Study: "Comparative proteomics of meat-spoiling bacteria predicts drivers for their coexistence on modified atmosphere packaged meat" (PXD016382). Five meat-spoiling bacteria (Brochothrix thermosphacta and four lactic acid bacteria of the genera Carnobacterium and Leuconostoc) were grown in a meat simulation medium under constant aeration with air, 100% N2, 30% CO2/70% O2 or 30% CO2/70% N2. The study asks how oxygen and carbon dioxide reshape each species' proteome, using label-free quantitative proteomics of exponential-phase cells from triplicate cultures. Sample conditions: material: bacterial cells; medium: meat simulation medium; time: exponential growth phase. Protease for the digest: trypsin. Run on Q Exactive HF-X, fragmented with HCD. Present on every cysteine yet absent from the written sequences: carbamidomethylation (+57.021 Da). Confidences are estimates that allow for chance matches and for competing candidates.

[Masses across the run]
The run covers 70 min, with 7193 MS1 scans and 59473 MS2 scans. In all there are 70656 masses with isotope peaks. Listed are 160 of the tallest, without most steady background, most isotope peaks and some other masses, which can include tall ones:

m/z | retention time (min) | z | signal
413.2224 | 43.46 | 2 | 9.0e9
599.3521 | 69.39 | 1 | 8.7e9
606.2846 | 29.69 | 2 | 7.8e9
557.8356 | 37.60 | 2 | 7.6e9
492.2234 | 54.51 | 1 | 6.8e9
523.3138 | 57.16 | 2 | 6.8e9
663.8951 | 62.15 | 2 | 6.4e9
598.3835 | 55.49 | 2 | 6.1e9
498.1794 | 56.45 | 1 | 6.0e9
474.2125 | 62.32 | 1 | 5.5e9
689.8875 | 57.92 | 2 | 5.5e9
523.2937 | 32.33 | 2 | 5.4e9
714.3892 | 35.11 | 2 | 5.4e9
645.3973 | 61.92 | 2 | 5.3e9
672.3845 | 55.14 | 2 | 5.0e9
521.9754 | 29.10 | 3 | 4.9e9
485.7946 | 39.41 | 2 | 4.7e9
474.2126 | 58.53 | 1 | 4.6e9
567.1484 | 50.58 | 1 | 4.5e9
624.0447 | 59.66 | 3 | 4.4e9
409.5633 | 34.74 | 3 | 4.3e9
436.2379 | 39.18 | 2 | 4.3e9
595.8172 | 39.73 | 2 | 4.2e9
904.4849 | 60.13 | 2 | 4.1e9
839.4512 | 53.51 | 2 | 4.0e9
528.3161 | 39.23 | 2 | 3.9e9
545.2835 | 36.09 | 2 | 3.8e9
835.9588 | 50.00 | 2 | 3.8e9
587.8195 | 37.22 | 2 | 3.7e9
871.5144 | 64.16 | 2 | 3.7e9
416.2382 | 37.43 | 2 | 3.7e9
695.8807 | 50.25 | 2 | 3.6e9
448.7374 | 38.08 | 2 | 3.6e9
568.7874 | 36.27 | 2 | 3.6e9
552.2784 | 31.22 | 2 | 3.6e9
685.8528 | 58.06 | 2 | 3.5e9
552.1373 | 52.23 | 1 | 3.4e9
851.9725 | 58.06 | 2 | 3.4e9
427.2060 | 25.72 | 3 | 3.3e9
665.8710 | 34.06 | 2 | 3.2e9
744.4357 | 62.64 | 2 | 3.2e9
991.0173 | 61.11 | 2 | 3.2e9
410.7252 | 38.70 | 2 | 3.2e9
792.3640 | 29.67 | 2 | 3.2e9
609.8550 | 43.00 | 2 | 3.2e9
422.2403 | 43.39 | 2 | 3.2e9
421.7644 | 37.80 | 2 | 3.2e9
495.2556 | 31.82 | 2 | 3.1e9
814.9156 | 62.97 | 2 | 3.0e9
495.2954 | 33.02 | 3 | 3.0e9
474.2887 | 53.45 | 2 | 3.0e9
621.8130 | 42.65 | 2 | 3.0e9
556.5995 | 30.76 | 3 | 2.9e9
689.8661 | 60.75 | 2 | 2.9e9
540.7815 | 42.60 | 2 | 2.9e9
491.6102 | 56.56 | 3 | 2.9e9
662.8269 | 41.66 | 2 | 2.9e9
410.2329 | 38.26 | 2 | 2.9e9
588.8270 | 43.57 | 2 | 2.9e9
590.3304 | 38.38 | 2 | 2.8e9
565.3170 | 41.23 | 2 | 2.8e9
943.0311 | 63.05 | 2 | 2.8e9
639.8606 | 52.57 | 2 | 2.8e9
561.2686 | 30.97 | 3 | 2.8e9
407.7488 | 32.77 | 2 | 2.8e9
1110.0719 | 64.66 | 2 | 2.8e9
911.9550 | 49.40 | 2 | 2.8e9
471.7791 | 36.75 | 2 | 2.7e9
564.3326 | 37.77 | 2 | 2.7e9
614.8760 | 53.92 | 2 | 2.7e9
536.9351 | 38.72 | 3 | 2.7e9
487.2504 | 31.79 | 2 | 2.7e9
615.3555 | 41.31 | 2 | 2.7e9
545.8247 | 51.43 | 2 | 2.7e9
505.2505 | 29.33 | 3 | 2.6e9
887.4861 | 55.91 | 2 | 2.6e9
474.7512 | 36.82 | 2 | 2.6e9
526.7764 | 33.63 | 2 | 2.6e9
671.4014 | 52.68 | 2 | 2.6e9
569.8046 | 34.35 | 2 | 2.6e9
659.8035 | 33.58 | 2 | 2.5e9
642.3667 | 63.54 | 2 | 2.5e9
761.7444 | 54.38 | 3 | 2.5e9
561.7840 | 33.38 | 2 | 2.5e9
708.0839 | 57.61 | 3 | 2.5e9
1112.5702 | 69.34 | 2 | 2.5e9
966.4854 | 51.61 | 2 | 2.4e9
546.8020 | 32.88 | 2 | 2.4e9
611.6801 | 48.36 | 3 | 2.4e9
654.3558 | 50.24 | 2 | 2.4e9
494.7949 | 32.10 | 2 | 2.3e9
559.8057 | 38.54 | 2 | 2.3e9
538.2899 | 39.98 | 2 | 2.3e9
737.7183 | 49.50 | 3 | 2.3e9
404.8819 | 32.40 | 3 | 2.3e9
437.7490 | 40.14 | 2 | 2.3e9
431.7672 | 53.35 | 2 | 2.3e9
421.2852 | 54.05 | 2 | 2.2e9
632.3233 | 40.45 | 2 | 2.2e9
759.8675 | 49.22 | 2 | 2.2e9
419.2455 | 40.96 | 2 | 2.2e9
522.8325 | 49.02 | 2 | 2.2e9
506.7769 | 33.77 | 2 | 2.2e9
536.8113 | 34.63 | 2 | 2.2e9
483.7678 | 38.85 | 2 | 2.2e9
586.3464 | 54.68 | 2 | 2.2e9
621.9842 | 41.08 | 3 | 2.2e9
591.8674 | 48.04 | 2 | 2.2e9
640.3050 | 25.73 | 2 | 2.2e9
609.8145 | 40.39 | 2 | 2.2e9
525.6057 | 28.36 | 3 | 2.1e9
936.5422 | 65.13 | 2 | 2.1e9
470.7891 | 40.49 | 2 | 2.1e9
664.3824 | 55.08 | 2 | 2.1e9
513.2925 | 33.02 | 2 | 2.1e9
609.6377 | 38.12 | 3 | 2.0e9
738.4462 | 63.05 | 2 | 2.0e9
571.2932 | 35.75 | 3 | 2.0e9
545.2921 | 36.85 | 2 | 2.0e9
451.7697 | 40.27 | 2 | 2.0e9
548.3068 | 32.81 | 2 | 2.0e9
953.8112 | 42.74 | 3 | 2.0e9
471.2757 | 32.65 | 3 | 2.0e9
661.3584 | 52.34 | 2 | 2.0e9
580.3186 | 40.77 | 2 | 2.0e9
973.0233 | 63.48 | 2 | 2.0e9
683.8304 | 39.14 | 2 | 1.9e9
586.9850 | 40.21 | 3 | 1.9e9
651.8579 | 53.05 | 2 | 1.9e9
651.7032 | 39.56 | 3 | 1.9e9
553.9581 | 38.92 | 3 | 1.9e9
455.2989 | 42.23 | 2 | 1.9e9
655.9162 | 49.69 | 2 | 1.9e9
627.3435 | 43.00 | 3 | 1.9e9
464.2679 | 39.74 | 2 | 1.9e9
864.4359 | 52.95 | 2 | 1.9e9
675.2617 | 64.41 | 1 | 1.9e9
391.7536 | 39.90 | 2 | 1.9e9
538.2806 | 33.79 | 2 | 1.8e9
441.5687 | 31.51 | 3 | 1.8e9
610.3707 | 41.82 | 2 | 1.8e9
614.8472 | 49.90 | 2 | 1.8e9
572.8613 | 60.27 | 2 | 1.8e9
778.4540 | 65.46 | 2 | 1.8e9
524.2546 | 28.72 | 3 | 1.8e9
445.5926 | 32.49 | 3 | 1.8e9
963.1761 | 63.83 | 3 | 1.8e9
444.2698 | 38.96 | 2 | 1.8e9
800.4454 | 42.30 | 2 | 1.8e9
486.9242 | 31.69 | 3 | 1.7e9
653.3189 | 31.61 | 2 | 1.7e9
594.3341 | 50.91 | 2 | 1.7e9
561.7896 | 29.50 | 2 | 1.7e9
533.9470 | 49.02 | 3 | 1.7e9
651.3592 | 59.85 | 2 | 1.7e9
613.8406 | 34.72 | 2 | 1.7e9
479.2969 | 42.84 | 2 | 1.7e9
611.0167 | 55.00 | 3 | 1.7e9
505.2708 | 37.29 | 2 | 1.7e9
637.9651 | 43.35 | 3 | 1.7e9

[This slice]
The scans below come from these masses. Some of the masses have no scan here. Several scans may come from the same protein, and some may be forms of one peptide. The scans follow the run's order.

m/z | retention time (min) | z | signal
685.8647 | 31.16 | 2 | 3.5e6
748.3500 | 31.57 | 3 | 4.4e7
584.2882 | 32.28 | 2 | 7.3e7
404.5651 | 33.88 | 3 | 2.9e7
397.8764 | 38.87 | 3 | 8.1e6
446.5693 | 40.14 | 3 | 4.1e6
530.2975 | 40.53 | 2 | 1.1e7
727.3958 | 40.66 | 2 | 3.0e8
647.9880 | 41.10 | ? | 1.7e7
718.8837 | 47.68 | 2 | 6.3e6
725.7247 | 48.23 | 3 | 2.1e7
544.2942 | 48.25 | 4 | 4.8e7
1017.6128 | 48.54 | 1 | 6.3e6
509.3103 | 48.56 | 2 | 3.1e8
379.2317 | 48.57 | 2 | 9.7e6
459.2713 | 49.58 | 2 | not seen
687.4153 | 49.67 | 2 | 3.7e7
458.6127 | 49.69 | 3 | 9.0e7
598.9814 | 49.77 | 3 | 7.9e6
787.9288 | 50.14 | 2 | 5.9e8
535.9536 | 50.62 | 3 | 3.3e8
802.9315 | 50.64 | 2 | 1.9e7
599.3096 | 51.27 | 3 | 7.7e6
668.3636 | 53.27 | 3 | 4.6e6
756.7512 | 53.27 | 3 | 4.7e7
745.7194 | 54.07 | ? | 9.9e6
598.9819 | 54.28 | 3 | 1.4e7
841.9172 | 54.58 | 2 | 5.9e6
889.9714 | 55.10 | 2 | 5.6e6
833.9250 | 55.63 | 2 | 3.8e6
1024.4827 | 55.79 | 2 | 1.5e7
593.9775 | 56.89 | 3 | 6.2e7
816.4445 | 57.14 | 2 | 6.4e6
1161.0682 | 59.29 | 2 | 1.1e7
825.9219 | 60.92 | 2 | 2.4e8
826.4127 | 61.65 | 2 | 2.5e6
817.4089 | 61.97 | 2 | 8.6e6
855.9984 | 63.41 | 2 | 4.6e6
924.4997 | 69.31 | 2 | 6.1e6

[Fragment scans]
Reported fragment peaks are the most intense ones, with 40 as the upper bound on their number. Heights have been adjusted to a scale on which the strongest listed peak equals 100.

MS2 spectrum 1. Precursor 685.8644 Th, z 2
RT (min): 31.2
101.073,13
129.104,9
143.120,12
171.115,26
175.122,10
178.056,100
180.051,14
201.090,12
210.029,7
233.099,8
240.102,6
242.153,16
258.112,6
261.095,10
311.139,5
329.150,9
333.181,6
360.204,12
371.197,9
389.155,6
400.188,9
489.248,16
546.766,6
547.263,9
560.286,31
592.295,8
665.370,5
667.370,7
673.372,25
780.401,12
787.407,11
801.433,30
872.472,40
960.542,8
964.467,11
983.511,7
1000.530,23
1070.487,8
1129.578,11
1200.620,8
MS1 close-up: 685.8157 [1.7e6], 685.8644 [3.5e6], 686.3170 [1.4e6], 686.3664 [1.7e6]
Best hit: VAAEQAQLAEANR
Confidence: 99%
Protein: Uncharacterized protein (CKN69_09575, A0A7Z8CX28)
Labelled peaks: 175.12 = y1; 360.20 = y3; 489.25 = y4; 560.29 = y5; 673.37 = y6; 801.43 = y7; 872.47 = y8; 1000.53 = y9; 1129.58 = y10; 1200.62 = y11; 171.12 = b2; 242.15 = b3; 371.20 = b4; 983.51 = y9-NH3; 592.30 = y11-NH3 2+; 143.12 = a2; 201.09 = int(AE); 240.10 = int(EQ-H2O); 258.11 = int(EQ); 311.14 = int(AEQ-H2O); 329.15 = int(AEQ); 400.19 = int(AAEQ); 101.07 = immonium Q

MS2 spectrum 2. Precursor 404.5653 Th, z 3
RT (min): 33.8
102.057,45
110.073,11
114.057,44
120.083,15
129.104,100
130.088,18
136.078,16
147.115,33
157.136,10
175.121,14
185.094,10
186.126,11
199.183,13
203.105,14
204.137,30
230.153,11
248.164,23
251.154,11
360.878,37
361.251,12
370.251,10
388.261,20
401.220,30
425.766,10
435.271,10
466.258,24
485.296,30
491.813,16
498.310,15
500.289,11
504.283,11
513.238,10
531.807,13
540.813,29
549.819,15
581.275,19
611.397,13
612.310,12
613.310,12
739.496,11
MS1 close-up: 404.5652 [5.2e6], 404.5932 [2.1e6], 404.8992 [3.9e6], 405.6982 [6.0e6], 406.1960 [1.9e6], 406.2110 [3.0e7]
Best hit: [Acetyl]-AETEKIHLTK
Confidence: 99%
Protein: PTS system mannose/fructose/sorbose family transporter subunit IID (MX635_12645, A0AAW8RFJ0)
Labelled peaks: 147.12 = y1; 248.16 = y2; 361.25 = y3; 498.31 = y4; 611.40 = y5; 739.50 = y6; 370.25 = y6 2+; 485.30 = y8 2+; 549.82 = y9 2+; 114.06 = b1; 129.10 = y1-H2O; 130.09 = y1-NH3; 230.15 = y2-H2O; 425.77 = y7-H2O 2+; 540.81 = y9-H2O 2+; 102.06 = immonium E; 110.07 = immonium H

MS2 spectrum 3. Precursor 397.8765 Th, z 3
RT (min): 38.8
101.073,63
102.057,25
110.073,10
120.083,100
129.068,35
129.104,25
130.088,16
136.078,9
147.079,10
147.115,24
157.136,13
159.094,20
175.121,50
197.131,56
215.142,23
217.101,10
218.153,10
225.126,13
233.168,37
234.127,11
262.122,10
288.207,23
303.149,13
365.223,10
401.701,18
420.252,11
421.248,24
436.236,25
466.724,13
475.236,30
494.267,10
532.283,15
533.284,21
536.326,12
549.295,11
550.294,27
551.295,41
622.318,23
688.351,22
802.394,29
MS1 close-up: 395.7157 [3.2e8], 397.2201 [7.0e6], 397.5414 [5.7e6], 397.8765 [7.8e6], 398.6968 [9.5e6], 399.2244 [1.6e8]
Best hit: GALFNGHEFAK as its M+1 isotope
Confidence: 90%
Protein: UDP-N-acetylmuramoyl-L-alanyl-D-glutamate--2,6-diaminopimelate ligase (murE, A0A7Z8CWH6)
Labelled peaks: 147.12 = y1; 218.15 = y2; 365.22 = y3; 494.27 = y4; 688.35 = y6; 802.39 = y7; 401.70 = y7 2+; 475.24 = y8 2+; 129.07 = b2; 129.10 = y1-H2O; 130.09 = y1-NH3; 466.72 = y8-NH3 2+; 101.07 = a2; 234.13 = int(FN-CO); 262.12 = int(FN); 102.06 = immonium E; 110.07 = immonium H; 120.08 = immonium F

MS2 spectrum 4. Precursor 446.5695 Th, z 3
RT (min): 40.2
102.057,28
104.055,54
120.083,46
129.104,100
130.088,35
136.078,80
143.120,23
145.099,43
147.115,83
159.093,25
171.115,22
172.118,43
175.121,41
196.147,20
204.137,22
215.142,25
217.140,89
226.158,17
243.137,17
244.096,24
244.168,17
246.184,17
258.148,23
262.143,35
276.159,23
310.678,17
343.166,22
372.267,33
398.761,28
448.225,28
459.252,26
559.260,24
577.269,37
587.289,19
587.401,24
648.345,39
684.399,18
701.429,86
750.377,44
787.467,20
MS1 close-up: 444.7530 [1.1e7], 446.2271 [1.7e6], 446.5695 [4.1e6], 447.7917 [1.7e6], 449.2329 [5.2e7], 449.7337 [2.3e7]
Best hit: LDKGAYIEWDK
Confidence: 99%
Protein: PTS system mannose/fructose/sorbose family transporter subunit IID (MX635_12645, A0AAW8RFJ0)
Labelled peaks: 147.12 = y1; 262.14 = y2; 448.23 = y3; 577.27 = y4; 648.35 = b6; 129.10 = y1-H2O; 130.09 = y1-NH3; 559.26 = y4-H2O; 587.29 = b10-H2O 2+; 102.06 = immonium E; 136.08 = immonium Y; 159.09 = immonium W

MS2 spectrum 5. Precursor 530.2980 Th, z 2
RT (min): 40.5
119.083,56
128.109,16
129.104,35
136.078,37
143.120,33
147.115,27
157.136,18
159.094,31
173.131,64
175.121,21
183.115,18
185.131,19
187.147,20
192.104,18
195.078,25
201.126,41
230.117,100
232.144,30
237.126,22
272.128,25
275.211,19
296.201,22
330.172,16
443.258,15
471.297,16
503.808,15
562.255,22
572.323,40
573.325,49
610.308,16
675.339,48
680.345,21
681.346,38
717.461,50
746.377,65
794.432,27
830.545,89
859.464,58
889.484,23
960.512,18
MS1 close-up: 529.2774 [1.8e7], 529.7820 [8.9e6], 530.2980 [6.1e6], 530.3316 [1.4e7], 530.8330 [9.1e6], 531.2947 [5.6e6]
Best hit: VTLALEEER
Confidence: 99%
Protein: PTS system mannose/fructose/sorbose family transporter subunit IID (MX635_12645, A0AAW8RFJ0)
Labelled peaks: 175.12 = y1; 562.26 = y4; 675.34 = y5; 746.38 = y6; 859.46 = y7; 960.51 = y8; 201.13 = b2; 183.12 = b2-H2O; 296.20 = b3-H2O; 173.13 = a2

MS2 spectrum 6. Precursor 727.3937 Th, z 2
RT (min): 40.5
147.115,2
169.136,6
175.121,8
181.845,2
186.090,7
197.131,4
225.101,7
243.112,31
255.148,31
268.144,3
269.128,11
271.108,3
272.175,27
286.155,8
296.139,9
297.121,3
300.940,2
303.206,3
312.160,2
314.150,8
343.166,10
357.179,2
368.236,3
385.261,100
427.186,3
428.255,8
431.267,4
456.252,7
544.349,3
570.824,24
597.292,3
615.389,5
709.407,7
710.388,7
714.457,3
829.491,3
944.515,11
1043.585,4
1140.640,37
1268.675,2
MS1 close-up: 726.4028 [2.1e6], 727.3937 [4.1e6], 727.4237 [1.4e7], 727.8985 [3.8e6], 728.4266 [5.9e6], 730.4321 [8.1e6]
Best hit: ANGAPVDDVAIQGVK
Confidence: 99%
Protein: PTS system mannose/fructose/sorbose family transporter subunit IID (MX635_12645, A0AAW8RFJ0)
Labelled peaks: 147.12 = y1; 303.21 = y3; 431.27 = y4; 544.35 = y5; 615.39 = y6; 714.46 = y7; 829.49 = y8; 944.52 = y9; 1043.59 = y10; 1140.64 = y11; 570.82 = y11 2+; 186.09 = b2; 243.11 = b3; 314.15 = b4; 225.10 = b3-H2O; 296.14 = b4-H2O; 297.12 = b4-NH3; 286.16 = a4; 312.16 = int(PVD); 427.19 = int(PVDD); 597.29 = int(PVDDVA)

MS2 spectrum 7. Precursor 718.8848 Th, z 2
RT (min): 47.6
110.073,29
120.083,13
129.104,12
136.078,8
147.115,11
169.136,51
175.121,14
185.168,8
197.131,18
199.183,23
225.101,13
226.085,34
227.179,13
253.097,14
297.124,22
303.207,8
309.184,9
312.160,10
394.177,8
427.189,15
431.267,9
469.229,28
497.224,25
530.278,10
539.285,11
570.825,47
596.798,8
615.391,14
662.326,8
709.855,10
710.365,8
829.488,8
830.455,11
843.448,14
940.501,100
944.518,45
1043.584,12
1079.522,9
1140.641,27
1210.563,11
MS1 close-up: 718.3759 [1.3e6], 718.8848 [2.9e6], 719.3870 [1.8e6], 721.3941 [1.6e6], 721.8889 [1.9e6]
Against scan 6, the neutral mass is about 17.02 Da lighter. Shared peaks include scan 6's y3, y4, y6, y8, y9, y10, y11 and y11 2+. Moved by the same mass: scan 6's b4 to 297.12.
Best hit: AN[Ammonia-loss]GAPVDDVAIQGVK
Confidence: 70%
Protein: PTS system mannose/fructose/sorbose family transporter subunit IID (MX635_12645, A0AAW8RFJ0), if the peptide is right
Labelled peaks: 147.12 = y1; 303.21 = y3; 431.27 = y4; 615.39 = y6; 829.49 = y8; 944.52 = y9; 1043.58 = y10; 1140.64 = y11; 570.83 = y11 2+; 226.09 = b3; 297.12 = b4; 394.18 = b5; 129.10 = y1-H2O; 710.37 = p-NH3 2+; 312.16 = int(PVD); 427.19 = int(PVDD)

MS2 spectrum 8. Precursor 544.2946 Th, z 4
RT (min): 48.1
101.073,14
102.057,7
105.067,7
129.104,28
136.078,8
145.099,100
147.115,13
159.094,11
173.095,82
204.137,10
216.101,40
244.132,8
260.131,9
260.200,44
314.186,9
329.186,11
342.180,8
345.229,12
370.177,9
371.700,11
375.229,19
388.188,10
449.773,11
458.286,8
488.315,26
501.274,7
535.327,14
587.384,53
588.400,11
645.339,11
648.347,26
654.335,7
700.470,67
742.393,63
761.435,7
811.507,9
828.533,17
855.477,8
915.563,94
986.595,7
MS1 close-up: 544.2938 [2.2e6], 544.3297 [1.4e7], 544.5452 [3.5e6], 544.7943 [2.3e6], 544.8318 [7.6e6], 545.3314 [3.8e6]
Best hit: LDKGAYIEWDKLPGGGEGIR
Confidence: 90%
Protein: PTS system mannose/fructose/sorbose family transporter subunit IID (MX635_12645, A0AAW8RFJ0)
Labelled peaks: 345.23 = y3; 645.34 = y7; 742.39 = y8; 371.70 = y8 2+; 855.48 = y9; 648.35 = b6; 761.44 = b7; 102.06 = immonium E; 136.08 = immonium Y; 159.09 = immonium W
Apparently also in the isolation window: TASQIVLDLK, 2+, precursor 544.33. Ions: 147.12 = y1; 173.10 = b2; 260.20 = y2; 375.23 = y3; 388.19 = b4; 488.32 = y4; 501.27 = b5; 587.38 = y5; 700.47 = y6; 828.53 = y7; 915.56 = y8; 986.60 = y9

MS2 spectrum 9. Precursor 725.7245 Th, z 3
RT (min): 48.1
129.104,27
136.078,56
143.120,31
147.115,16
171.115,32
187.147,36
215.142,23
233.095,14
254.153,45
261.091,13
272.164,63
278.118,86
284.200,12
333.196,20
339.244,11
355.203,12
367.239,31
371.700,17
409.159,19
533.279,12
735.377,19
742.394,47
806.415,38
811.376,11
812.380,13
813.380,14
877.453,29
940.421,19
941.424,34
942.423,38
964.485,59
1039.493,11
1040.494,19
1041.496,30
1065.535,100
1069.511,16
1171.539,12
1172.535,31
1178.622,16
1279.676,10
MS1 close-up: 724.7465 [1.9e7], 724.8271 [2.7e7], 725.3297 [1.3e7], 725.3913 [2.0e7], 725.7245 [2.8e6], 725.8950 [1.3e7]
Best hit: LDKGAYIEWDKLPGGGEGIR as its M+1 isotope
Confidence: 45%
Protein: PTS system mannose/fructose/sorbose family transporter subunit IID (MX635_12645, A0AAW8RFJ0), if the peptide is right
Labelled peaks: 742.39 = y8; 371.70 = y8 2+; 136.08 = immonium Y

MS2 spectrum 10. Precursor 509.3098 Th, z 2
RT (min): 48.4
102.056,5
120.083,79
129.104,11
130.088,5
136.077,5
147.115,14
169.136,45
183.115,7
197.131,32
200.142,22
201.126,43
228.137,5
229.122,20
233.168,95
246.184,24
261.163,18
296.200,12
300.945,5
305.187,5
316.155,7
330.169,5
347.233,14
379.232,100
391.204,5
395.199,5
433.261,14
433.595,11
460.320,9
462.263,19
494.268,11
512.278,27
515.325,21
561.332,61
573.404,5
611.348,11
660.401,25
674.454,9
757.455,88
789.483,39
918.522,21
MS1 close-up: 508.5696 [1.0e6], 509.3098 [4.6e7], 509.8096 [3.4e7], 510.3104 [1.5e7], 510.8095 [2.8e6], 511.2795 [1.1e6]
Best hit: FLPVVSEVK
Confidence: 99%
Protein: PTS system mannose/fructose/sorbose family transporter subunit IID (MX635_12645, A0AAW8RFJ0)
Labelled peaks: 147.12 = y1; 246.18 = y2; 462.26 = y4; 561.33 = y5; 660.40 = y6; 757.46 = y7; 379.23 = y7 2+; 261.16 = b2; 129.10 = y1-H2O; 130.09 = y1-NH3; 233.17 = a2; 169.14 = int(PV-CO); 197.13 = int(PV); 296.20 = int(PVV); 316.16 = int(VSE); 512.28 = int(PVVSE); 611.35 = int(PVVSEV); 102.06 = immonium E; 120.08 = immonium F
Apparently also in the isolation window: VEDTLLSLK, 2+, precursor 509.30. Ions: 229.12 = b2; 347.23 = y3; 460.32 = y4; 573.40 = y5; 674.45 = y6; 789.48 = y7; 918.52 = y8

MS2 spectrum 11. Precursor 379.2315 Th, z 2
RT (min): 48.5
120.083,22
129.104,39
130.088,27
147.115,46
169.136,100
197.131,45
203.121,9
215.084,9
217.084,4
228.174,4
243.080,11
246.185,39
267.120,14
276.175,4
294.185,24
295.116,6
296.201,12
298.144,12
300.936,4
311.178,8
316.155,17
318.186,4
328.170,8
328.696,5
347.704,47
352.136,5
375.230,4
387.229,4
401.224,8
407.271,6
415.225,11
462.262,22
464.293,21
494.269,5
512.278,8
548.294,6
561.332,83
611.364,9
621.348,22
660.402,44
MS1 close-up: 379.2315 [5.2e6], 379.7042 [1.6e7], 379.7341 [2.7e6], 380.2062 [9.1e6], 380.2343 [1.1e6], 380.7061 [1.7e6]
Compared with scan 10, this peptide measures about 260.16 Da lighter. The two peak together, so the shorter may have broken off the longer in the ion source. The peaks in common include that scan's y1, y2, y4, y5 and y6.
Best hit: PVVSEVK
Confidence: 99%
Protein: PTS system mannose/fructose/sorbose family transporter subunit IID (MX635_12645, A0AAW8RFJ0)
Labelled peaks: 147.12 = y1; 246.19 = y2; 375.23 = y3; 462.26 = y4; 561.33 = y5; 660.40 = y6; 197.13 = b2; 296.20 = b3; 512.28 = b5; 129.10 = y1-H2O; 130.09 = y1-NH3; 228.17 = y2-H2O; 494.27 = b5-H2O; 169.14 = a2; 217.08 = int(SE); 298.14 = int(VSE-H2O); 316.16 = int(VSE); 415.23 = int(VVSE)

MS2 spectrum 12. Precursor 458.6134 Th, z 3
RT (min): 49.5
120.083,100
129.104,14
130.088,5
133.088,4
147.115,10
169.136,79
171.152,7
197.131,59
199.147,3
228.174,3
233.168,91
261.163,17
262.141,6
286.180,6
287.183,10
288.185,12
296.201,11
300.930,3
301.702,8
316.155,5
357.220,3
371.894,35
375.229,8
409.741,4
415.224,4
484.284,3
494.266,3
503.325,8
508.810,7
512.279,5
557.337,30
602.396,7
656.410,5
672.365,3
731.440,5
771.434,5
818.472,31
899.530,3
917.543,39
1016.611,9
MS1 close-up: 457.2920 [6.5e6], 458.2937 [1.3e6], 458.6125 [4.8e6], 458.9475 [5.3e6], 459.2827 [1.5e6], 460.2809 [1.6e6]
Compared with scan 10, this peptide measures about 356.21 Da heavier. Recurring here: that scan's b2 and y1. Moved by the same mass, divided by the ion's charge: scan 10's y2 to 602.40 (y5 here), y4 to 818.47 (y7 here), y5 to 917.54 (y8 here), y6 to 1016.61 (y9 here), y7 2+ to 557.34 (y10 2+ here).
Best hit: FLPVVSEVKLDK
Confidence: 99%
Protein: PTS system mannose/fructose/sorbose family transporter subunit IID (MX635_12645, A0AAW8RFJ0)
Labelled peaks: 147.12 = y1; 262.14 = y2; 375.23 = y3; 503.33 = y4; 602.40 = y5; 301.70 = y5 2+; 731.44 = y6; 818.47 = y7; 409.74 = y7 2+; 917.54 = y8; 1016.61 = y9; 508.81 = y9 2+; 557.34 = y10 2+; 371.89 = y10 3+; 261.16 = b2; 129.10 = y1-H2O; 130.09 = y1-NH3; 357.22 = y3-H2O; 899.53 = y8-H2O; 233.17 = a2; 169.14 = int(PV-CO); 171.15 = int(VV-CO); 197.13 = int(PV); 199.15 = int(VV); 228.17 = int(VK); 286.18 = int(VVS); 296.20 = int(PVV); 316.16 = int(VSE); 415.22 = int(VVSE); 512.28 = int(PVVSE); 120.08 = immonium F

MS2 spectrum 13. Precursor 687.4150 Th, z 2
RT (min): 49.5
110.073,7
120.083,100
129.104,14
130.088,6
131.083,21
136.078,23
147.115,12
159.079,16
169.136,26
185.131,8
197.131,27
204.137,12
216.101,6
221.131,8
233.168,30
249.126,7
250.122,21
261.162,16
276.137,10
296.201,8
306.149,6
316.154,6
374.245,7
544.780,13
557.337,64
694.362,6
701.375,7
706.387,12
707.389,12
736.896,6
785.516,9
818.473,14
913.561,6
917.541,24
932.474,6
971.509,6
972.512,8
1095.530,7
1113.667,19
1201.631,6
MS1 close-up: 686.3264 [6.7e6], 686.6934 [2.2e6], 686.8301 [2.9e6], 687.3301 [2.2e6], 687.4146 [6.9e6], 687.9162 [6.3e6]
The same neutral mass as scan 12, in a different charge state and at about the same time. The peaks in common include that scan's b2, y1, y7, y8 and y10 2+.
Best hit: FLPVVSEVKLDK
Confidence: 90%
Protein: PTS system mannose/fructose/sorbose family transporter subunit IID (MX635_12645, A0AAW8RFJ0)
Labelled peaks: 147.12 = y1; 818.47 = y7; 917.54 = y8; 1113.67 = y10; 557.34 = y10 2+; 261.16 = b2; 129.10 = y1-H2O; 130.09 = y1-NH3; 233.17 = a2; 169.14 = int(PV-CO); 197.13 = int(PV); 296.20 = int(PVV); 316.15 = int(VSE); 120.08 = immonium F

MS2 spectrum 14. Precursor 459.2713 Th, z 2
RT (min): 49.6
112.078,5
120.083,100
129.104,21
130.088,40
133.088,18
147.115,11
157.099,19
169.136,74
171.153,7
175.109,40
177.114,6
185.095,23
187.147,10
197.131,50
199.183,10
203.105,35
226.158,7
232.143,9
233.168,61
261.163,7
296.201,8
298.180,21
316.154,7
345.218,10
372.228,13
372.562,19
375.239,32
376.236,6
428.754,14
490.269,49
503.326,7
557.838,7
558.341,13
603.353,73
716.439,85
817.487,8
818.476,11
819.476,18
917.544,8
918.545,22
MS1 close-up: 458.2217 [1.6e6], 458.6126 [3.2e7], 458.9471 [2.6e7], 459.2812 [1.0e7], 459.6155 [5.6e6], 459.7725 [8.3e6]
Best hit: VSEVKLDK
Confidence: 35%
Protein: PTS system mannose/fructose/sorbose family transporter subunit IID (MX635_12645, A0AAW8RFJ0), if the peptide is right
Labelled peaks: 147.12 = y1; 503.33 = y4; 818.48 = y7; 316.15 = b3; 130.09 = y1-NH3

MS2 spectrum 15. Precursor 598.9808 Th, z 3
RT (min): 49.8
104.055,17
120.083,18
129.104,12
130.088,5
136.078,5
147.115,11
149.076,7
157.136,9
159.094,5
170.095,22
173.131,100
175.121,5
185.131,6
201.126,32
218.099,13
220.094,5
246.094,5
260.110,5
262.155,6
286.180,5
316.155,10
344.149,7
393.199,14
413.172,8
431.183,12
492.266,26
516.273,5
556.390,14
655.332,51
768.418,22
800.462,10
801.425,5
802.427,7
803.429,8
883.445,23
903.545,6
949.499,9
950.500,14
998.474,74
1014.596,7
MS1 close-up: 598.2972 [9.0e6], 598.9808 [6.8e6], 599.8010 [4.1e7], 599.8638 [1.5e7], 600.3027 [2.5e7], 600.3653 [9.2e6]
Best hit: MQNGGWAFSM[Oxidation]IPAIKK
Confidence: 90%
Protein: PTS system mannose/fructose/sorbose family transporter subunit IID (MX635_12645, A0AAW8RFJ0)
Labelled peaks: 147.12 = y1; 556.39 = y5; 903.55 = y8; 768.42 = y14 2+; 260.11 = b2; 129.10 = y1-H2O; 130.09 = y1-NH3; 104.06 = immonium M; 120.08 = immonium F; 159.09 = immonium W
Apparently also in the isolation window: SLDDLYVMSR, 2+, precursor 599.80. Ions: 175.12 = y1; 201.13 = b2; 262.16 = y2; 316.16 = b3; 393.20 = y3; 431.18 = b4; 492.27 = y4; 655.33 = y5; 883.45 = y7; 998.47 = y8

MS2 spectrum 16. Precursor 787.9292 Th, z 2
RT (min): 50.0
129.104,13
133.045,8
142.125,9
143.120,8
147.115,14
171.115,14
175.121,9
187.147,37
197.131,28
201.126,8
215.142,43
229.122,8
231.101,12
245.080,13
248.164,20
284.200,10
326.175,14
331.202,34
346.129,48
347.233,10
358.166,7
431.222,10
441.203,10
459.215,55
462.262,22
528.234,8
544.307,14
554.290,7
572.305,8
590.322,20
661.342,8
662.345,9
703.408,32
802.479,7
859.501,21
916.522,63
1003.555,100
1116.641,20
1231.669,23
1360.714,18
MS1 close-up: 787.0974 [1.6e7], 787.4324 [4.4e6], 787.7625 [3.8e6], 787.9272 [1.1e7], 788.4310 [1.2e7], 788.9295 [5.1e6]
Best hit: ITEDLSGGVLQDVTK
Confidence: 99%
Protein: PTS system mannose/fructose/sorbose family transporter subunit IID (MX635_12645, A0AAW8RFJ0)
Labelled peaks: 147.12 = y1; 248.16 = y2; 347.23 = y3; 462.26 = y4; 590.32 = y5; 703.41 = y6; 802.48 = y7; 859.50 = y8; 916.52 = y9; 1003.56 = y10; 1116.64 = y11; 1231.67 = y12; 1360.71 = y13; 215.14 = b2; 459.22 = b4; 572.31 = b5; 129.10 = y1-H2O; 197.13 = b2-H2O; 326.18 = b3-H2O; 441.20 = b4-H2O; 554.29 = b5-H2O; 187.15 = a2; 431.22 = a4; 544.31 = a5; 201.13 = int(LS); 229.12 = int(DL); 231.10 = int(TE); 245.08 = int(ED); 346.13 = int(TED); 358.17 = int(EDL)

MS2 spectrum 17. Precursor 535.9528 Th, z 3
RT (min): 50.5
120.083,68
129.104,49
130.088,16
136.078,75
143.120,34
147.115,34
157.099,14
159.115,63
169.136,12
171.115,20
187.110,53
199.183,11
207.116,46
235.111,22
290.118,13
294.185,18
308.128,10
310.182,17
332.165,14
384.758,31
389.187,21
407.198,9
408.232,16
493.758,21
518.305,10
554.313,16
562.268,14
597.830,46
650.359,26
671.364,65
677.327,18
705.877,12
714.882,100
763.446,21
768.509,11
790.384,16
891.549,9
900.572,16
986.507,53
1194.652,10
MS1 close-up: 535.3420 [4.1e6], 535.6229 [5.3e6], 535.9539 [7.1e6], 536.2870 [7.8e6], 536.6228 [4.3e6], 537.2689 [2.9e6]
Best hit: VGYSVIPVLDHDYK as its M+1 isotope
Confidence: 90%
Protein: CBS domain-containing protein (CKN69_12915, A0A2R8A2B6)
Labelled peaks: 147.12 = y1; 310.18 = y2; 562.27 = y4; 790.38 = y6; 986.51 = y8; 493.76 = y8 2+; 157.10 = b2; 407.20 = b4; 130.09 = y1-NH3; 389.19 = b4-H2O; 129.10 = a2; 290.12 = int(GYS-H2O); 308.13 = int(GYS); 136.08 = immonium Y

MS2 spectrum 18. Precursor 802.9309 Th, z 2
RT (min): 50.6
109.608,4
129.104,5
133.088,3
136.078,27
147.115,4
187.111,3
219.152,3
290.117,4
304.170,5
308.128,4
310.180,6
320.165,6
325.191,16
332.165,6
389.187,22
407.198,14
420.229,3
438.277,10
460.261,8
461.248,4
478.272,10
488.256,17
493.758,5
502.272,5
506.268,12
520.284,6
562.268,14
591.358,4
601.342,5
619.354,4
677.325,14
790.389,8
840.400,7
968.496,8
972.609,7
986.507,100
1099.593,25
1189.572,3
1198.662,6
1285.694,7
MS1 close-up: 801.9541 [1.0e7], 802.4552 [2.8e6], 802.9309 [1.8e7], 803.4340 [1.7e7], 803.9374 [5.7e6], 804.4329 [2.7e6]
Best hit: VGYSVIPVLDHDYK
Confidence: 99%
Protein: CBS domain-containing protein (CKN69_12915, A0A2R8A2B6)
Labelled peaks: 147.12 = y1; 310.18 = y2; 562.27 = y4; 790.39 = y6; 986.51 = y8; 493.76 = y8 2+; 1099.59 = y9; 1198.66 = y10; 1285.69 = y11; 320.17 = b3; 407.20 = b4; 506.27 = b5; 619.35 = b6; 968.50 = y8-H2O; 389.19 = b4-H2O; 488.26 = b5-H2O; 601.34 = b6-H2O; 129.10 = a2; 478.27 = a5; 591.36 = a6; 187.11 = int(SV); 290.12 = int(GYS-H2O); 308.13 = int(GYS); 136.08 = immonium Y

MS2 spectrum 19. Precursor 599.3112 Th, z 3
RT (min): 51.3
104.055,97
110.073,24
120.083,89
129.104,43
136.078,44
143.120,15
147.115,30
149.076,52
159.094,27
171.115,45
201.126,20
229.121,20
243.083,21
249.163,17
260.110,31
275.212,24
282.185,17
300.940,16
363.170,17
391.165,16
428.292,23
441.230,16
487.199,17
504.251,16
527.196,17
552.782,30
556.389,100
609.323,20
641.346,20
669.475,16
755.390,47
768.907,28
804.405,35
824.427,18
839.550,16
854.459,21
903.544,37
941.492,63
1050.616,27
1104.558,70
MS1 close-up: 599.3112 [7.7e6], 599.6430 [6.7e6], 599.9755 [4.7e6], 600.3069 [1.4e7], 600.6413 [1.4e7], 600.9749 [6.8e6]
Compared with scan 15, the neutral mass is about 0.99 Da heavier. Recurring here: that scan's b2, y1, y5 and y8. Shifted by that mass, divided by the ion's charge: scan 15's y14 2+ to 768.91.
Best hit: MQN[Deamidated]GGWAFSM[Oxidation]IPAIKK
Confidence: 80%
Protein: PTS system mannose/fructose/sorbose family transporter subunit IID (MX635_12645, A0AAW8RFJ0), if the peptide is right
Labelled peaks: 147.12 = y1; 275.21 = y2; 556.39 = y5; 669.48 = y6; 903.54 = y8; 1050.62 = y9; 768.91 = y14 2+; 260.11 = b2; 129.10 = y1-H2O; 839.55 = y8-CH4SO; 824.43 = y15-NH3 2+; 243.08 = b2-NH3; 282.19 = int(IPA); 104.06 = immonium M; 120.08 = immonium F; 159.09 = immonium W

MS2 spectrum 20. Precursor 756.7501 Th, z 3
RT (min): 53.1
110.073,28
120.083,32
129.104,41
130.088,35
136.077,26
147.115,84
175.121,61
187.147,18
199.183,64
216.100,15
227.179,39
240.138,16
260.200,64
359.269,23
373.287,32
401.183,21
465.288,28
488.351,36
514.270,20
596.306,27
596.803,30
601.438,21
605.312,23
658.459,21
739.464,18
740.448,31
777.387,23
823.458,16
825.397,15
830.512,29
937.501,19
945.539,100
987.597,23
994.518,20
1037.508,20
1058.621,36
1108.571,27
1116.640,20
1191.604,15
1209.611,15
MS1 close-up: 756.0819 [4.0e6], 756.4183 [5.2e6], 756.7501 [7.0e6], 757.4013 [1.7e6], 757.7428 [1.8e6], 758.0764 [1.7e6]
Best hit: EKVAFSDPYLENSQSIVVLK as its M+2 isotope
Confidence: 90%
Protein: Amino acid ABC transporter substrate-binding protein (CKN69_11560, A0A7Z8G4V7)
Labelled peaks: 147.12 = y1; 260.20 = y2; 359.27 = y3; 658.46 = y6; 987.60 = y9; 1116.64 = y10; 777.39 = b7; 1037.51 = b9; 129.10 = y1-H2O; 130.09 = y1-NH3; 240.14 = b2-H2O; 120.08 = immonium F; 136.08 = immonium Y

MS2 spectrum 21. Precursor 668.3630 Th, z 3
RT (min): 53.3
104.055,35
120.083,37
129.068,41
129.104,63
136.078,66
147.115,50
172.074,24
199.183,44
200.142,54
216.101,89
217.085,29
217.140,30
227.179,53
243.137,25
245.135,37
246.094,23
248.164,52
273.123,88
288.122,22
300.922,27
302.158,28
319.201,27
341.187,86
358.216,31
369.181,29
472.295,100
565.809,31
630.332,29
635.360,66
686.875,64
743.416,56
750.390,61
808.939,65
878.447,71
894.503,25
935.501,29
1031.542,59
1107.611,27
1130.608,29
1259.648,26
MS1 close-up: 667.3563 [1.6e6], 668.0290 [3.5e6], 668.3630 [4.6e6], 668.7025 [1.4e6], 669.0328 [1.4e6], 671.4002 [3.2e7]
Best hit: TNGLMLLEVGNHYQLATK as its M+1 isotope
Confidence: 95%
Competing matches: TN[Deamidated]GLMLLEVGNHYQLATK [5%]
The 1 Da shift has two readings: isotope or deamidation.
Protein: Segregation and condensation protein B (scpB, A0A7Z8G3L8)
Labelled peaks for the first candidate: 147.12 = y1; 248.16 = y2; 319.20 = y3; 1031.54 = y9; 1130.61 = y10; 565.81 = y10 2+; 1259.65 = y11; 686.88 = y12 2+; 808.94 = y14 2+; 216.10 = b2; 273.12 = b3; 630.33 = b6; 743.42 = b7; 129.10 = y1-H2O; 369.18 = b4-NH3; 172.07 = int(NG); 199.18 = int(LL-CO); 217.14 = int(LM-CO); 227.18 = int(LL); 243.14 = int(LE); 245.14 = int(LM); 302.16 = int(GLM); 104.06 = immonium M; 136.08 = immonium Y

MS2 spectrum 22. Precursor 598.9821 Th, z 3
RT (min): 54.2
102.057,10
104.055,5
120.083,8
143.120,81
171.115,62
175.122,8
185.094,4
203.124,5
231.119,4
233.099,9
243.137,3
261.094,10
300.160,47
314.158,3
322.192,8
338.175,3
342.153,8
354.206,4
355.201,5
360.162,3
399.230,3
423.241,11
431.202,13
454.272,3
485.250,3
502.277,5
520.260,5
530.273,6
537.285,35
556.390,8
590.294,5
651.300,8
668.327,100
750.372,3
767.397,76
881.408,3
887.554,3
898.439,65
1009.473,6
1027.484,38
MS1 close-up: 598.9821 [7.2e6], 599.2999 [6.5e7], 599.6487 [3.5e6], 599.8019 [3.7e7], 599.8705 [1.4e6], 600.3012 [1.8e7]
Best hit: M[Oxidation]QNGGWAFSMIPAIKK
Confidence: 35%
Competing matches: MQNGGWAFSM[Oxidation]IPAIKK [25%]
Same sequence; the site is what is uncertain.
Protein: PTS system mannose/fructose/sorbose family transporter subunit IID (MX635_12645, A0AAW8RFJ0), if the peptide is right
Labelled peaks for the first candidate: 556.39 = y5; 887.55 = y8; 104.06 = immonium M; 120.08 = immonium F

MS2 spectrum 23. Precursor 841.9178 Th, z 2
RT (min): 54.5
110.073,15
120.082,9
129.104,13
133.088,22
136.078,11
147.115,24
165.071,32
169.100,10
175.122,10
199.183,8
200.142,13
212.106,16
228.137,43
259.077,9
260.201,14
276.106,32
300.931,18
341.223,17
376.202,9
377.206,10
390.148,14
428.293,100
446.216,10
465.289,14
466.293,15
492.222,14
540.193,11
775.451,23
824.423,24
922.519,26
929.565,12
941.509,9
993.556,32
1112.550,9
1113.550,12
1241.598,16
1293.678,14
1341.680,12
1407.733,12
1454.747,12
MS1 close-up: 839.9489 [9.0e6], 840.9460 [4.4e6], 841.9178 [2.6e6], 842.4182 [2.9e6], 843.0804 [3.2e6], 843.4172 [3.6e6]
Best hit: M[Oxidation]QNGGWAFSM[Oxidation]IPAIK
Confidence: 99%
Protein: PTS system mannose/fructose/sorbose family transporter subunit IID (MX635_12645, A0AAW8RFJ0)
Labelled peaks: 147.12 = y1; 260.20 = y2; 428.29 = y4; 775.45 = y7; 922.52 = y8; 993.56 = y9; 1293.68 = y12; 1407.73 = y13; 276.11 = b2; 390.15 = b3; 129.10 = y1-H2O; 212.11 = b2-CH4SO; 259.08 = b2-NH3; 169.10 = int(PA); 120.08 = immonium F

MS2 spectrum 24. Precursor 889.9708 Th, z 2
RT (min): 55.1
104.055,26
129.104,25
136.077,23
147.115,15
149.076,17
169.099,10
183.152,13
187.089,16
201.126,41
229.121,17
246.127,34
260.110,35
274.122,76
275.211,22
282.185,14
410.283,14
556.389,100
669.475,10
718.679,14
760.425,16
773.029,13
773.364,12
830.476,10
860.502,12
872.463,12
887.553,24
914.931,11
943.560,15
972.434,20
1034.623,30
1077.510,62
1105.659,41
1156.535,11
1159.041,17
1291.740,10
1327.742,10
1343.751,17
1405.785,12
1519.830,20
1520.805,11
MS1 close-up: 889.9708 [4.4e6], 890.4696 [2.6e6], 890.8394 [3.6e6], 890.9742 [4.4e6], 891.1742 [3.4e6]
Relative to scan 15, the neutral mass is about 15.99 Da lighter. Shared peaks include that scan's b2, y1 and y5. Shifted by that mass, divided by the ion's charge: scan 15's y8 to 887.55, y14 2+ to 760.43.
Best hit: MQNGGWAFSMIPAIKK
Confidence: 99%
Protein: PTS system mannose/fructose/sorbose family transporter subunit IID (MX635_12645, A0AAW8RFJ0)
Labelled peaks: 147.12 = y1; 275.21 = y2; 556.39 = y5; 669.48 = y6; 887.55 = y8; 1034.62 = y9; 1105.66 = y10; 1291.74 = y11; 1405.79 = y13; 1519.83 = y14; 760.43 = y14 2+; 260.11 = b2; 129.10 = y1-H2O; 282.19 = int(IPA); 410.28 = int(PAIK); 104.06 = immonium M

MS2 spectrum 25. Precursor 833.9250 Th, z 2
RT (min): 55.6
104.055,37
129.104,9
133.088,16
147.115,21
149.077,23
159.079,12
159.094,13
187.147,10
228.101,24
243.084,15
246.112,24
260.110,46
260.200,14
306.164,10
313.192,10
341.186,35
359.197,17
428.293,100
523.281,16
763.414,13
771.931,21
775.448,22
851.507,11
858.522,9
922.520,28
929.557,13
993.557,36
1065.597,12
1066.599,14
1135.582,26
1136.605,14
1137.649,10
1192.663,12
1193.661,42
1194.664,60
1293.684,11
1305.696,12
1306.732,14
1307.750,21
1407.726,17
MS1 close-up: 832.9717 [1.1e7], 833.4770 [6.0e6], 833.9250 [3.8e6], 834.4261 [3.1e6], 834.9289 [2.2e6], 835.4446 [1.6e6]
Against scan 23, the neutral mass is about 15.99 Da lighter. The peaks in common include scan 23's y1, y2, y4, y7, y8, y9, y12 and y13.
Best hit: MQNGGWAFSM[Oxidation]IPAIK
Confidence: 90%
Protein: PTS system mannose/fructose/sorbose family transporter subunit IID (MX635_12645, A0AAW8RFJ0)
Labelled peaks: 147.12 = y1; 260.20 = y2; 428.29 = y4; 775.45 = y7; 922.52 = y8; 993.56 = y9; 1293.68 = y12; 1407.73 = y13; 260.11 = b2; 129.10 = y1-H2O; 858.52 = y8-CH4SO; 929.56 = y9-CH4SO; 243.08 = b2-NH3; 104.06 = immonium M; 159.09 = immonium W

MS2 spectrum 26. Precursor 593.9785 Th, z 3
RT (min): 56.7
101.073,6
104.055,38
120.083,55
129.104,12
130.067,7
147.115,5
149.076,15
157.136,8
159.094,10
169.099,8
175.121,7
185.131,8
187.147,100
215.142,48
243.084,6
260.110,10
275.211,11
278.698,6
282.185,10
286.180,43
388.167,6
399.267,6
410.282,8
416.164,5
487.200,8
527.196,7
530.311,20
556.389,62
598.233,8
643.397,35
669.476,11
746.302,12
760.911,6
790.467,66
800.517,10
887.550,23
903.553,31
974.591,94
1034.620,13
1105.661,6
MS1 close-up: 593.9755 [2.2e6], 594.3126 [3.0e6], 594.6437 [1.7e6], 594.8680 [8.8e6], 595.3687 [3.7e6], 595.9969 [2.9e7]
Compared with scan 24, this peptide measures about 0.99 Da heavier. Shared peaks include that scan's b2, y1, y2, y5, y6, y8, y9 and y10. Shifted by that mass, divided by the ion's charge: that scan's y14 2+ to 760.91.
Best hit: MQN[Deamidated]GGWAFSMIPAIKK
Confidence: 95%
Protein: PTS system mannose/fructose/sorbose family transporter subunit IID (MX635_12645, A0AAW8RFJ0)
Labelled peaks: 147.12 = y1; 275.21 = y2; 556.39 = y5; 278.70 = y5 2+; 669.48 = y6; 800.52 = y7; 887.55 = y8; 1034.62 = y9; 1105.66 = y10; 760.91 = y14 2+; 260.11 = b2; 746.30 = b7; 129.10 = y1-H2O; 243.08 = b2-NH3; 282.19 = int(IPA); 410.28 = int(PAIK); 416.16 = int(N[Deamidated]GGW); 101.07 = immonium Q; 104.06 = immonium M; 120.08 = immonium F; 159.09 = immonium W

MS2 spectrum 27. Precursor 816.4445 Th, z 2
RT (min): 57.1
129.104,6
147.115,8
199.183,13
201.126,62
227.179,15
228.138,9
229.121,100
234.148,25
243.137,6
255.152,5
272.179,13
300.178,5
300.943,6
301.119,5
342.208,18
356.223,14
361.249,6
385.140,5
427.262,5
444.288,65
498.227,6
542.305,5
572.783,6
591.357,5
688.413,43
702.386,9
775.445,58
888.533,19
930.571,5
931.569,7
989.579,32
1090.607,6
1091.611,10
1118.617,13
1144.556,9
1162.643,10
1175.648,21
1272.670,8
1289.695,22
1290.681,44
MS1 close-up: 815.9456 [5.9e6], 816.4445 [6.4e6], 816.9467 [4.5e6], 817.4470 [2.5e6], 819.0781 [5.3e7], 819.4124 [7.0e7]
Best hit: DLINGETISPFPISK as its M+1 isotope
Confidence: 90%
Protein: Tyrosine-protein phosphatase (CKN69_01925, A0A7Z8D1G4)
Labelled peaks: 147.12 = y1; 234.15 = y2; 444.29 = y4; 591.36 = y5; 688.41 = y6; 775.45 = y7; 888.53 = y8; 989.58 = y9; 1118.62 = y10; 1175.65 = y11; 1289.70 = y12; 229.12 = b2; 342.21 = b3; 129.10 = y1-H2O; 427.26 = y4-NH3; 1272.67 = y12-NH3; 201.13 = a2; 228.14 = int(IN); 301.12 = int(NGE); 542.31 = int(PFPIS)
Apparently also in the isolation window: ILELACGTGALAVTLK, 2+, precursor 815.47. Ions: 227.18 = b2; 356.22 = b3; 361.25 = y3; 930.57 = y10; 1090.61 = y11

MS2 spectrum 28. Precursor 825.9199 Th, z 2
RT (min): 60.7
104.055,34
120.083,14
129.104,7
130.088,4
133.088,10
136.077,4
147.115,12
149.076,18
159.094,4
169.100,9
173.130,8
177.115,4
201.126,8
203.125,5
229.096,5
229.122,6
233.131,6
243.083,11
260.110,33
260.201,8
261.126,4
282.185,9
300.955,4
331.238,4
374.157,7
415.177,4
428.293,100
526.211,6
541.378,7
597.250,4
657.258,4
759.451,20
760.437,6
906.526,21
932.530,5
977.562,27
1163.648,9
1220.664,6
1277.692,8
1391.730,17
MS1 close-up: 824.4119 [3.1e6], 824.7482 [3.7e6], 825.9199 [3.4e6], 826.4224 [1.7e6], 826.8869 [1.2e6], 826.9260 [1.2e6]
Compared with scan 25, the neutral mass is about 16.01 Da lighter. Shared peaks include that scan's b2, y1, y2 and y4. Shifted by that mass: that scan's y7 to 759.45, y8 to 906.53, y9 to 977.56, y12 to 1277.69, y13 to 1391.73.
Best hit: MQNGGWAFSMIPAIK
Confidence: 99%
Protein: PTS system mannose/fructose/sorbose family transporter subunit IID (MX635_12645, A0AAW8RFJ0)
Labelled peaks: 147.12 = y1; 260.20 = y2; 331.24 = y3; 428.29 = y4; 541.38 = y5; 759.45 = y7; 906.53 = y8; 977.56 = y9; 1163.65 = y10; 1220.66 = y11; 1277.69 = y12; 1391.73 = y13; 260.11 = b2; 374.16 = b3; 129.10 = y1-H2O; 130.09 = y1-NH3; 243.08 = b2-NH3; 657.26 = b6-NH3; 169.10 = int(PA); 229.10 = int(NGG); 282.19 = int(IPA); 415.18 = int(NGGW); 104.06 = immonium M; 120.08 = immonium F; 159.09 = immonium W

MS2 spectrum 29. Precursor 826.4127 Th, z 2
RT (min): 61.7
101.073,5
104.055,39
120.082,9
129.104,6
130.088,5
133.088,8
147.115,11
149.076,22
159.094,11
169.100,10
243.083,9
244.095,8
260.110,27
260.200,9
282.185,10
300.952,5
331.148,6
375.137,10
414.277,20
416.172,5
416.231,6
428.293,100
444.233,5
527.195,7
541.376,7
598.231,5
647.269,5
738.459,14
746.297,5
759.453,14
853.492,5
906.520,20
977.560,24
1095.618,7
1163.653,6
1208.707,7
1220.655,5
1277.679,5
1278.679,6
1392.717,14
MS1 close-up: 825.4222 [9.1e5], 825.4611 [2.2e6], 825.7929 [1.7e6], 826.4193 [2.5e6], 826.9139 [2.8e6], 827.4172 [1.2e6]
Against scan 28, this peptide measures about 0.99 Da heavier. Shared peaks include scan 28's y4, y5, y7, y8, y9, y10, y11 and y12. Moved by the same mass: that scan's b3 to 375.14, y13 to 1392.72.
Best hit: MQN[Deamidated]GGWAFSMIPAIK
Confidence: 99%
Protein: PTS system mannose/fructose/sorbose family transporter subunit IID (MX635_12645, A0AAW8RFJ0)
Labelled peaks: 147.12 = y1; 260.20 = y2; 428.29 = y4; 541.38 = y5; 759.45 = y7; 906.52 = y8; 977.56 = y9; 1163.65 = y10; 1220.66 = y11; 1277.68 = y12; 1392.72 = y13; 260.11 = b2; 375.14 = b3; 746.30 = b7; 129.10 = y1-H2O; 130.09 = y1-NH3; 243.08 = b2-NH3; 169.10 = int(PA); 244.10 = int(QN[Deamidated]); 282.19 = int(IPA); 101.07 = immonium Q; 104.06 = immonium M; 120.08 = immonium F; 159.09 = immonium W; 1278.68 = y12 M+1

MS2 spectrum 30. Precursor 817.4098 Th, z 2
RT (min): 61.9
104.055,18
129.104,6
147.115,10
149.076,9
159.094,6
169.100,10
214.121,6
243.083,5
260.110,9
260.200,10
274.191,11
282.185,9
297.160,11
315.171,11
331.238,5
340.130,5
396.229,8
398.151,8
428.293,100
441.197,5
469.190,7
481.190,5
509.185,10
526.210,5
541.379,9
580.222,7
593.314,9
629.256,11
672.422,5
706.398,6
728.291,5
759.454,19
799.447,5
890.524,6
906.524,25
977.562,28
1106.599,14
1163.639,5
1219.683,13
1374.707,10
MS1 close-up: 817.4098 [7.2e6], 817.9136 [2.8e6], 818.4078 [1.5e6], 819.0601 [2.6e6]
Against scan 28, the neutral mass is about 17.02 Da lighter. Shared peaks include scan 28's y2, y3, y4, y5, y7, y8, y9 and y10. Moved by the same mass: scan 28's y13 to 1374.71.
Best hit: MQN[Ammonia-loss]GGWAFSMIPAIK
Confidence: 70%
Protein: PTS system mannose/fructose/sorbose family transporter subunit IID (MX635_12645, A0AAW8RFJ0), if the peptide is right
Labelled peaks: 147.12 = y1; 260.20 = y2; 331.24 = y3; 428.29 = y4; 541.38 = y5; 672.42 = y6; 759.45 = y7; 906.52 = y8; 977.56 = y9; 1163.64 = y10; 1374.71 = y13; 260.11 = b2; 728.29 = b7; 129.10 = y1-H2O; 243.08 = b2-NH3; 169.10 = int(PA); 282.19 = int(IPA); 340.13 = int(QN[Ammonia-loss]GG); 398.15 = int(N[Ammonia-loss]GGW); 104.06 = immonium M; 159.09 = immonium W

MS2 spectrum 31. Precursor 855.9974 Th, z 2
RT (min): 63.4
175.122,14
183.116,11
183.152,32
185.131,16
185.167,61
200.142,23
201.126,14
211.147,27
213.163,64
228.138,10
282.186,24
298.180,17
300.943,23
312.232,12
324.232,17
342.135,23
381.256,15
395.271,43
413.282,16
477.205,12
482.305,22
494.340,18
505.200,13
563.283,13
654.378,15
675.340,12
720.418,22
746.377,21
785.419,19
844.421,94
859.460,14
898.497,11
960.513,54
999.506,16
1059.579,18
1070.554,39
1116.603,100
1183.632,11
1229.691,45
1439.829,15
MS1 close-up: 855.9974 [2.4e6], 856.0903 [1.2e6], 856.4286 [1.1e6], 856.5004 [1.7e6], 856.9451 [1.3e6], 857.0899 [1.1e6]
Relative to scan 5, the neutral mass is about 651.40 Da heavier. Shared peaks include scan 5's y1, y5, y6, y7 and y8.
Best hit: IASPILGVTLALEEER
Confidence: 99%
Protein: PTS system mannose/fructose/sorbose family transporter subunit IID (MX635_12645, A0AAW8RFJ0)
Labelled peaks: 175.12 = y1; 675.34 = y5; 746.38 = y6; 859.46 = y7; 960.51 = y8; 1059.58 = y9; 1116.60 = y10; 1229.69 = y11; 1439.83 = y13; 720.42 = y13 2+; 185.13 = b2; 482.31 = b5; 298.18 = int(SPI); 324.23 = int(PIL); 381.26 = int(PILG)

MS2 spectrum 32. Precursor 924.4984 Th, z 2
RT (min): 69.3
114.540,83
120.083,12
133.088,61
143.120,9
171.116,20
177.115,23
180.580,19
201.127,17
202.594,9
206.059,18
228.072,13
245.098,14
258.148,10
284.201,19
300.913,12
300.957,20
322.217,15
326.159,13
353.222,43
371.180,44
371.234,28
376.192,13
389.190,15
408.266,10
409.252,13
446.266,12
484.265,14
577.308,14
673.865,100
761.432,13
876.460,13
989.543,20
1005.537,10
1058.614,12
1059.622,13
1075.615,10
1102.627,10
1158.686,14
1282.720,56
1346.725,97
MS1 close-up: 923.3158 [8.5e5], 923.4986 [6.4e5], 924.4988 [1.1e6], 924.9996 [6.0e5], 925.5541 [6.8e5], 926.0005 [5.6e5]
Best hit: GLISMPM[Oxidation]IIDAIMGLEK
Confidence: 99%
Protein: CBS domain-containing protein (CKN69_12915, A0A2R8A2B6)
Labelled peaks: 446.27 = y4; 577.31 = y5; 761.43 = y7; 876.46 = y8; 989.54 = y9; 1102.63 = y10; 1346.73 = y12; 673.87 = y12 2+; 171.12 = b2; 284.20 = b3; 371.23 = b4; 258.15 = y2-H2O; 1282.72 = y12-CH4SO; 353.22 = b4-H2O; 484.27 = b5-H2O; 143.12 = a2; 201.13 = int(IS); 245.10 = int(PM[Oxidation])

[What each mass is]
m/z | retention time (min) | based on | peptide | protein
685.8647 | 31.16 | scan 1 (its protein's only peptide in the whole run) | VAAEQAQLAEANR | Uncharacterized protein (A0A7Z8CX28) (rests on one peptide)
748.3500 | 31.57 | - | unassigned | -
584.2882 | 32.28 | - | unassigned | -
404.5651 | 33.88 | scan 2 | [Acetyl]-AETEKIHLTK | PTS system mannose/fructose/sorbose family transporter subunit IID (A0AAW8RFJ0)
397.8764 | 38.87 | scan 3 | GALFNGHEFAK as its M+1 isotope | murE
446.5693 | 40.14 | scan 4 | LDKGAYIEWDK | PTS system mannose/fructose/sorbose family transporter subunit IID (A0AAW8RFJ0)
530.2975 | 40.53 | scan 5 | VTLALEEER | PTS system mannose/fructose/sorbose family transporter subunit IID (A0AAW8RFJ0)
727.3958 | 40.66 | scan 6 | ANGAPVDDVAIQGVK | PTS system mannose/fructose/sorbose family transporter subunit IID (A0AAW8RFJ0)
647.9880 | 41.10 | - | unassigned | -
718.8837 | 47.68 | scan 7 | AN[Ammonia-loss]GAPVDDVAIQGVK (uncertain) | PTS system mannose/fructose/sorbose family transporter subunit IID (A0AAW8RFJ0), if the peptide is right
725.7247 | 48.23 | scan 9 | LDKGAYIEWDKLPGGGEGIR as its M+1 isotope (only a guess) | PTS system mannose/fructose/sorbose family transporter subunit IID (A0AAW8RFJ0), if the peptide is right
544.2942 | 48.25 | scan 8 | LDKGAYIEWDKLPGGGEGIR | PTS system mannose/fructose/sorbose family transporter subunit IID (A0AAW8RFJ0)
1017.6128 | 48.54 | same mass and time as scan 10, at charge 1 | FLPVVSEVK | PTS system mannose/fructose/sorbose family transporter subunit IID (A0AAW8RFJ0)
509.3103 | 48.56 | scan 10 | FLPVVSEVK | PTS system mannose/fructose/sorbose family transporter subunit IID (A0AAW8RFJ0)
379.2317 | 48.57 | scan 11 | PVVSEVK | PTS system mannose/fructose/sorbose family transporter subunit IID (A0AAW8RFJ0)
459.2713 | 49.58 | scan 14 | VSEVKLDK (only a guess) | PTS system mannose/fructose/sorbose family transporter subunit IID (A0AAW8RFJ0), if the peptide is right
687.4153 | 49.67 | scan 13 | FLPVVSEVKLDK | PTS system mannose/fructose/sorbose family transporter subunit IID (A0AAW8RFJ0)
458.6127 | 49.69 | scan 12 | FLPVVSEVKLDK | PTS system mannose/fructose/sorbose family transporter subunit IID (A0AAW8RFJ0)
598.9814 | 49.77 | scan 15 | MQNGGWAFSM[Oxidation]IPAIKK | PTS system mannose/fructose/sorbose family transporter subunit IID (A0AAW8RFJ0)
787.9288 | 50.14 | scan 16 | ITEDLSGGVLQDVTK | PTS system mannose/fructose/sorbose family transporter subunit IID (A0AAW8RFJ0)
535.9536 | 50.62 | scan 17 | VGYSVIPVLDHDYK as its M+1 isotope | CBS domain-containing protein (A0A2R8A2B6)
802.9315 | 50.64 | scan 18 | VGYSVIPVLDHDYK | CBS domain-containing protein (A0A2R8A2B6)
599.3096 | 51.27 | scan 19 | MQN[Deamidated]GGWAFSM[Oxidation]IPAIKK (uncertain) | PTS system mannose/fructose/sorbose family transporter subunit IID (A0AAW8RFJ0), if the peptide is right
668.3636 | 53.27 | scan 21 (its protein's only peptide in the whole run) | TNGLMLLEVGNHYQLATK as its M+1 isotope | scpB (rests on one peptide)
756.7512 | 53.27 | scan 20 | EKVAFSDPYLENSQSIVVLK as its M+2 isotope | Amino acid ABC transporter substrate-binding protein (A0A7Z8G4V7)
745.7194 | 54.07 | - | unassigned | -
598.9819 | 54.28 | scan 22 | M[Oxidation]QNGGWAFSMIPAIKK (only a guess) | PTS system mannose/fructose/sorbose family transporter subunit IID (A0AAW8RFJ0), if the peptide is right
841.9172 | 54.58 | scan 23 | M[Oxidation]QNGGWAFSM[Oxidation]IPAIK | PTS system mannose/fructose/sorbose family transporter subunit IID (A0AAW8RFJ0)
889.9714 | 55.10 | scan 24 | MQNGGWAFSMIPAIKK | PTS system mannose/fructose/sorbose family transporter subunit IID (A0AAW8RFJ0)
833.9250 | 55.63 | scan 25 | MQNGGWAFSM[Oxidation]IPAIK | PTS system mannose/fructose/sorbose family transporter subunit IID (A0AAW8RFJ0)
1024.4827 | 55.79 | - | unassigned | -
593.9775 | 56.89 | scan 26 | MQN[Deamidated]GGWAFSMIPAIKK | PTS system mannose/fructose/sorbose family transporter subunit IID (A0AAW8RFJ0)
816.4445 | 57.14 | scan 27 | DLINGETISPFPISK as its M+1 isotope | Tyrosine-protein phosphatase (A0A7Z8D1G4)
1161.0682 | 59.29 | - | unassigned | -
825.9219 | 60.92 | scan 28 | MQNGGWAFSMIPAIK | PTS system mannose/fructose/sorbose family transporter subunit IID (A0AAW8RFJ0)
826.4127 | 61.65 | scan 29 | MQN[Deamidated]GGWAFSMIPAIK | PTS system mannose/fructose/sorbose family transporter subunit IID (A0AAW8RFJ0)
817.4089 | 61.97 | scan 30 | MQN[Ammonia-loss]GGWAFSMIPAIK (uncertain) | PTS system mannose/fructose/sorbose family transporter subunit IID (A0AAW8RFJ0), if the peptide is right
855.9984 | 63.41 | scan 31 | IASPILGVTLALEEER | PTS system mannose/fructose/sorbose family transporter subunit IID (A0AAW8RFJ0)
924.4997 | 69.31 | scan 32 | GLISMPM[Oxidation]IIDAIMGLEK | CBS domain-containing protein (A0A2R8A2B6)

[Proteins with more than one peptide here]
- Scans 2, 4, 5, 6, 8, 10, 11, 12, 13, 15, 16, 23, 24, 25, 26, 28, 29 and 31: 12 peptides of PTS system mannose/fructose/sorbose family transporter subunit IID (MX635_12645, A0AAW8RFJ0). These scans cover residues 2-11, 33-48, 73-103, 171-185 and 207-235 of its 305 residues. Scans 7, 9, 14, 19, 22 and 30 may belong here too.
- Scans 17, 18 and 32: 2 peptides of CBS domain-containing protein (CKN69_12915, A0A2R8A2B6). These scans cover residues 43-56 and 59-75 of its 161 residues.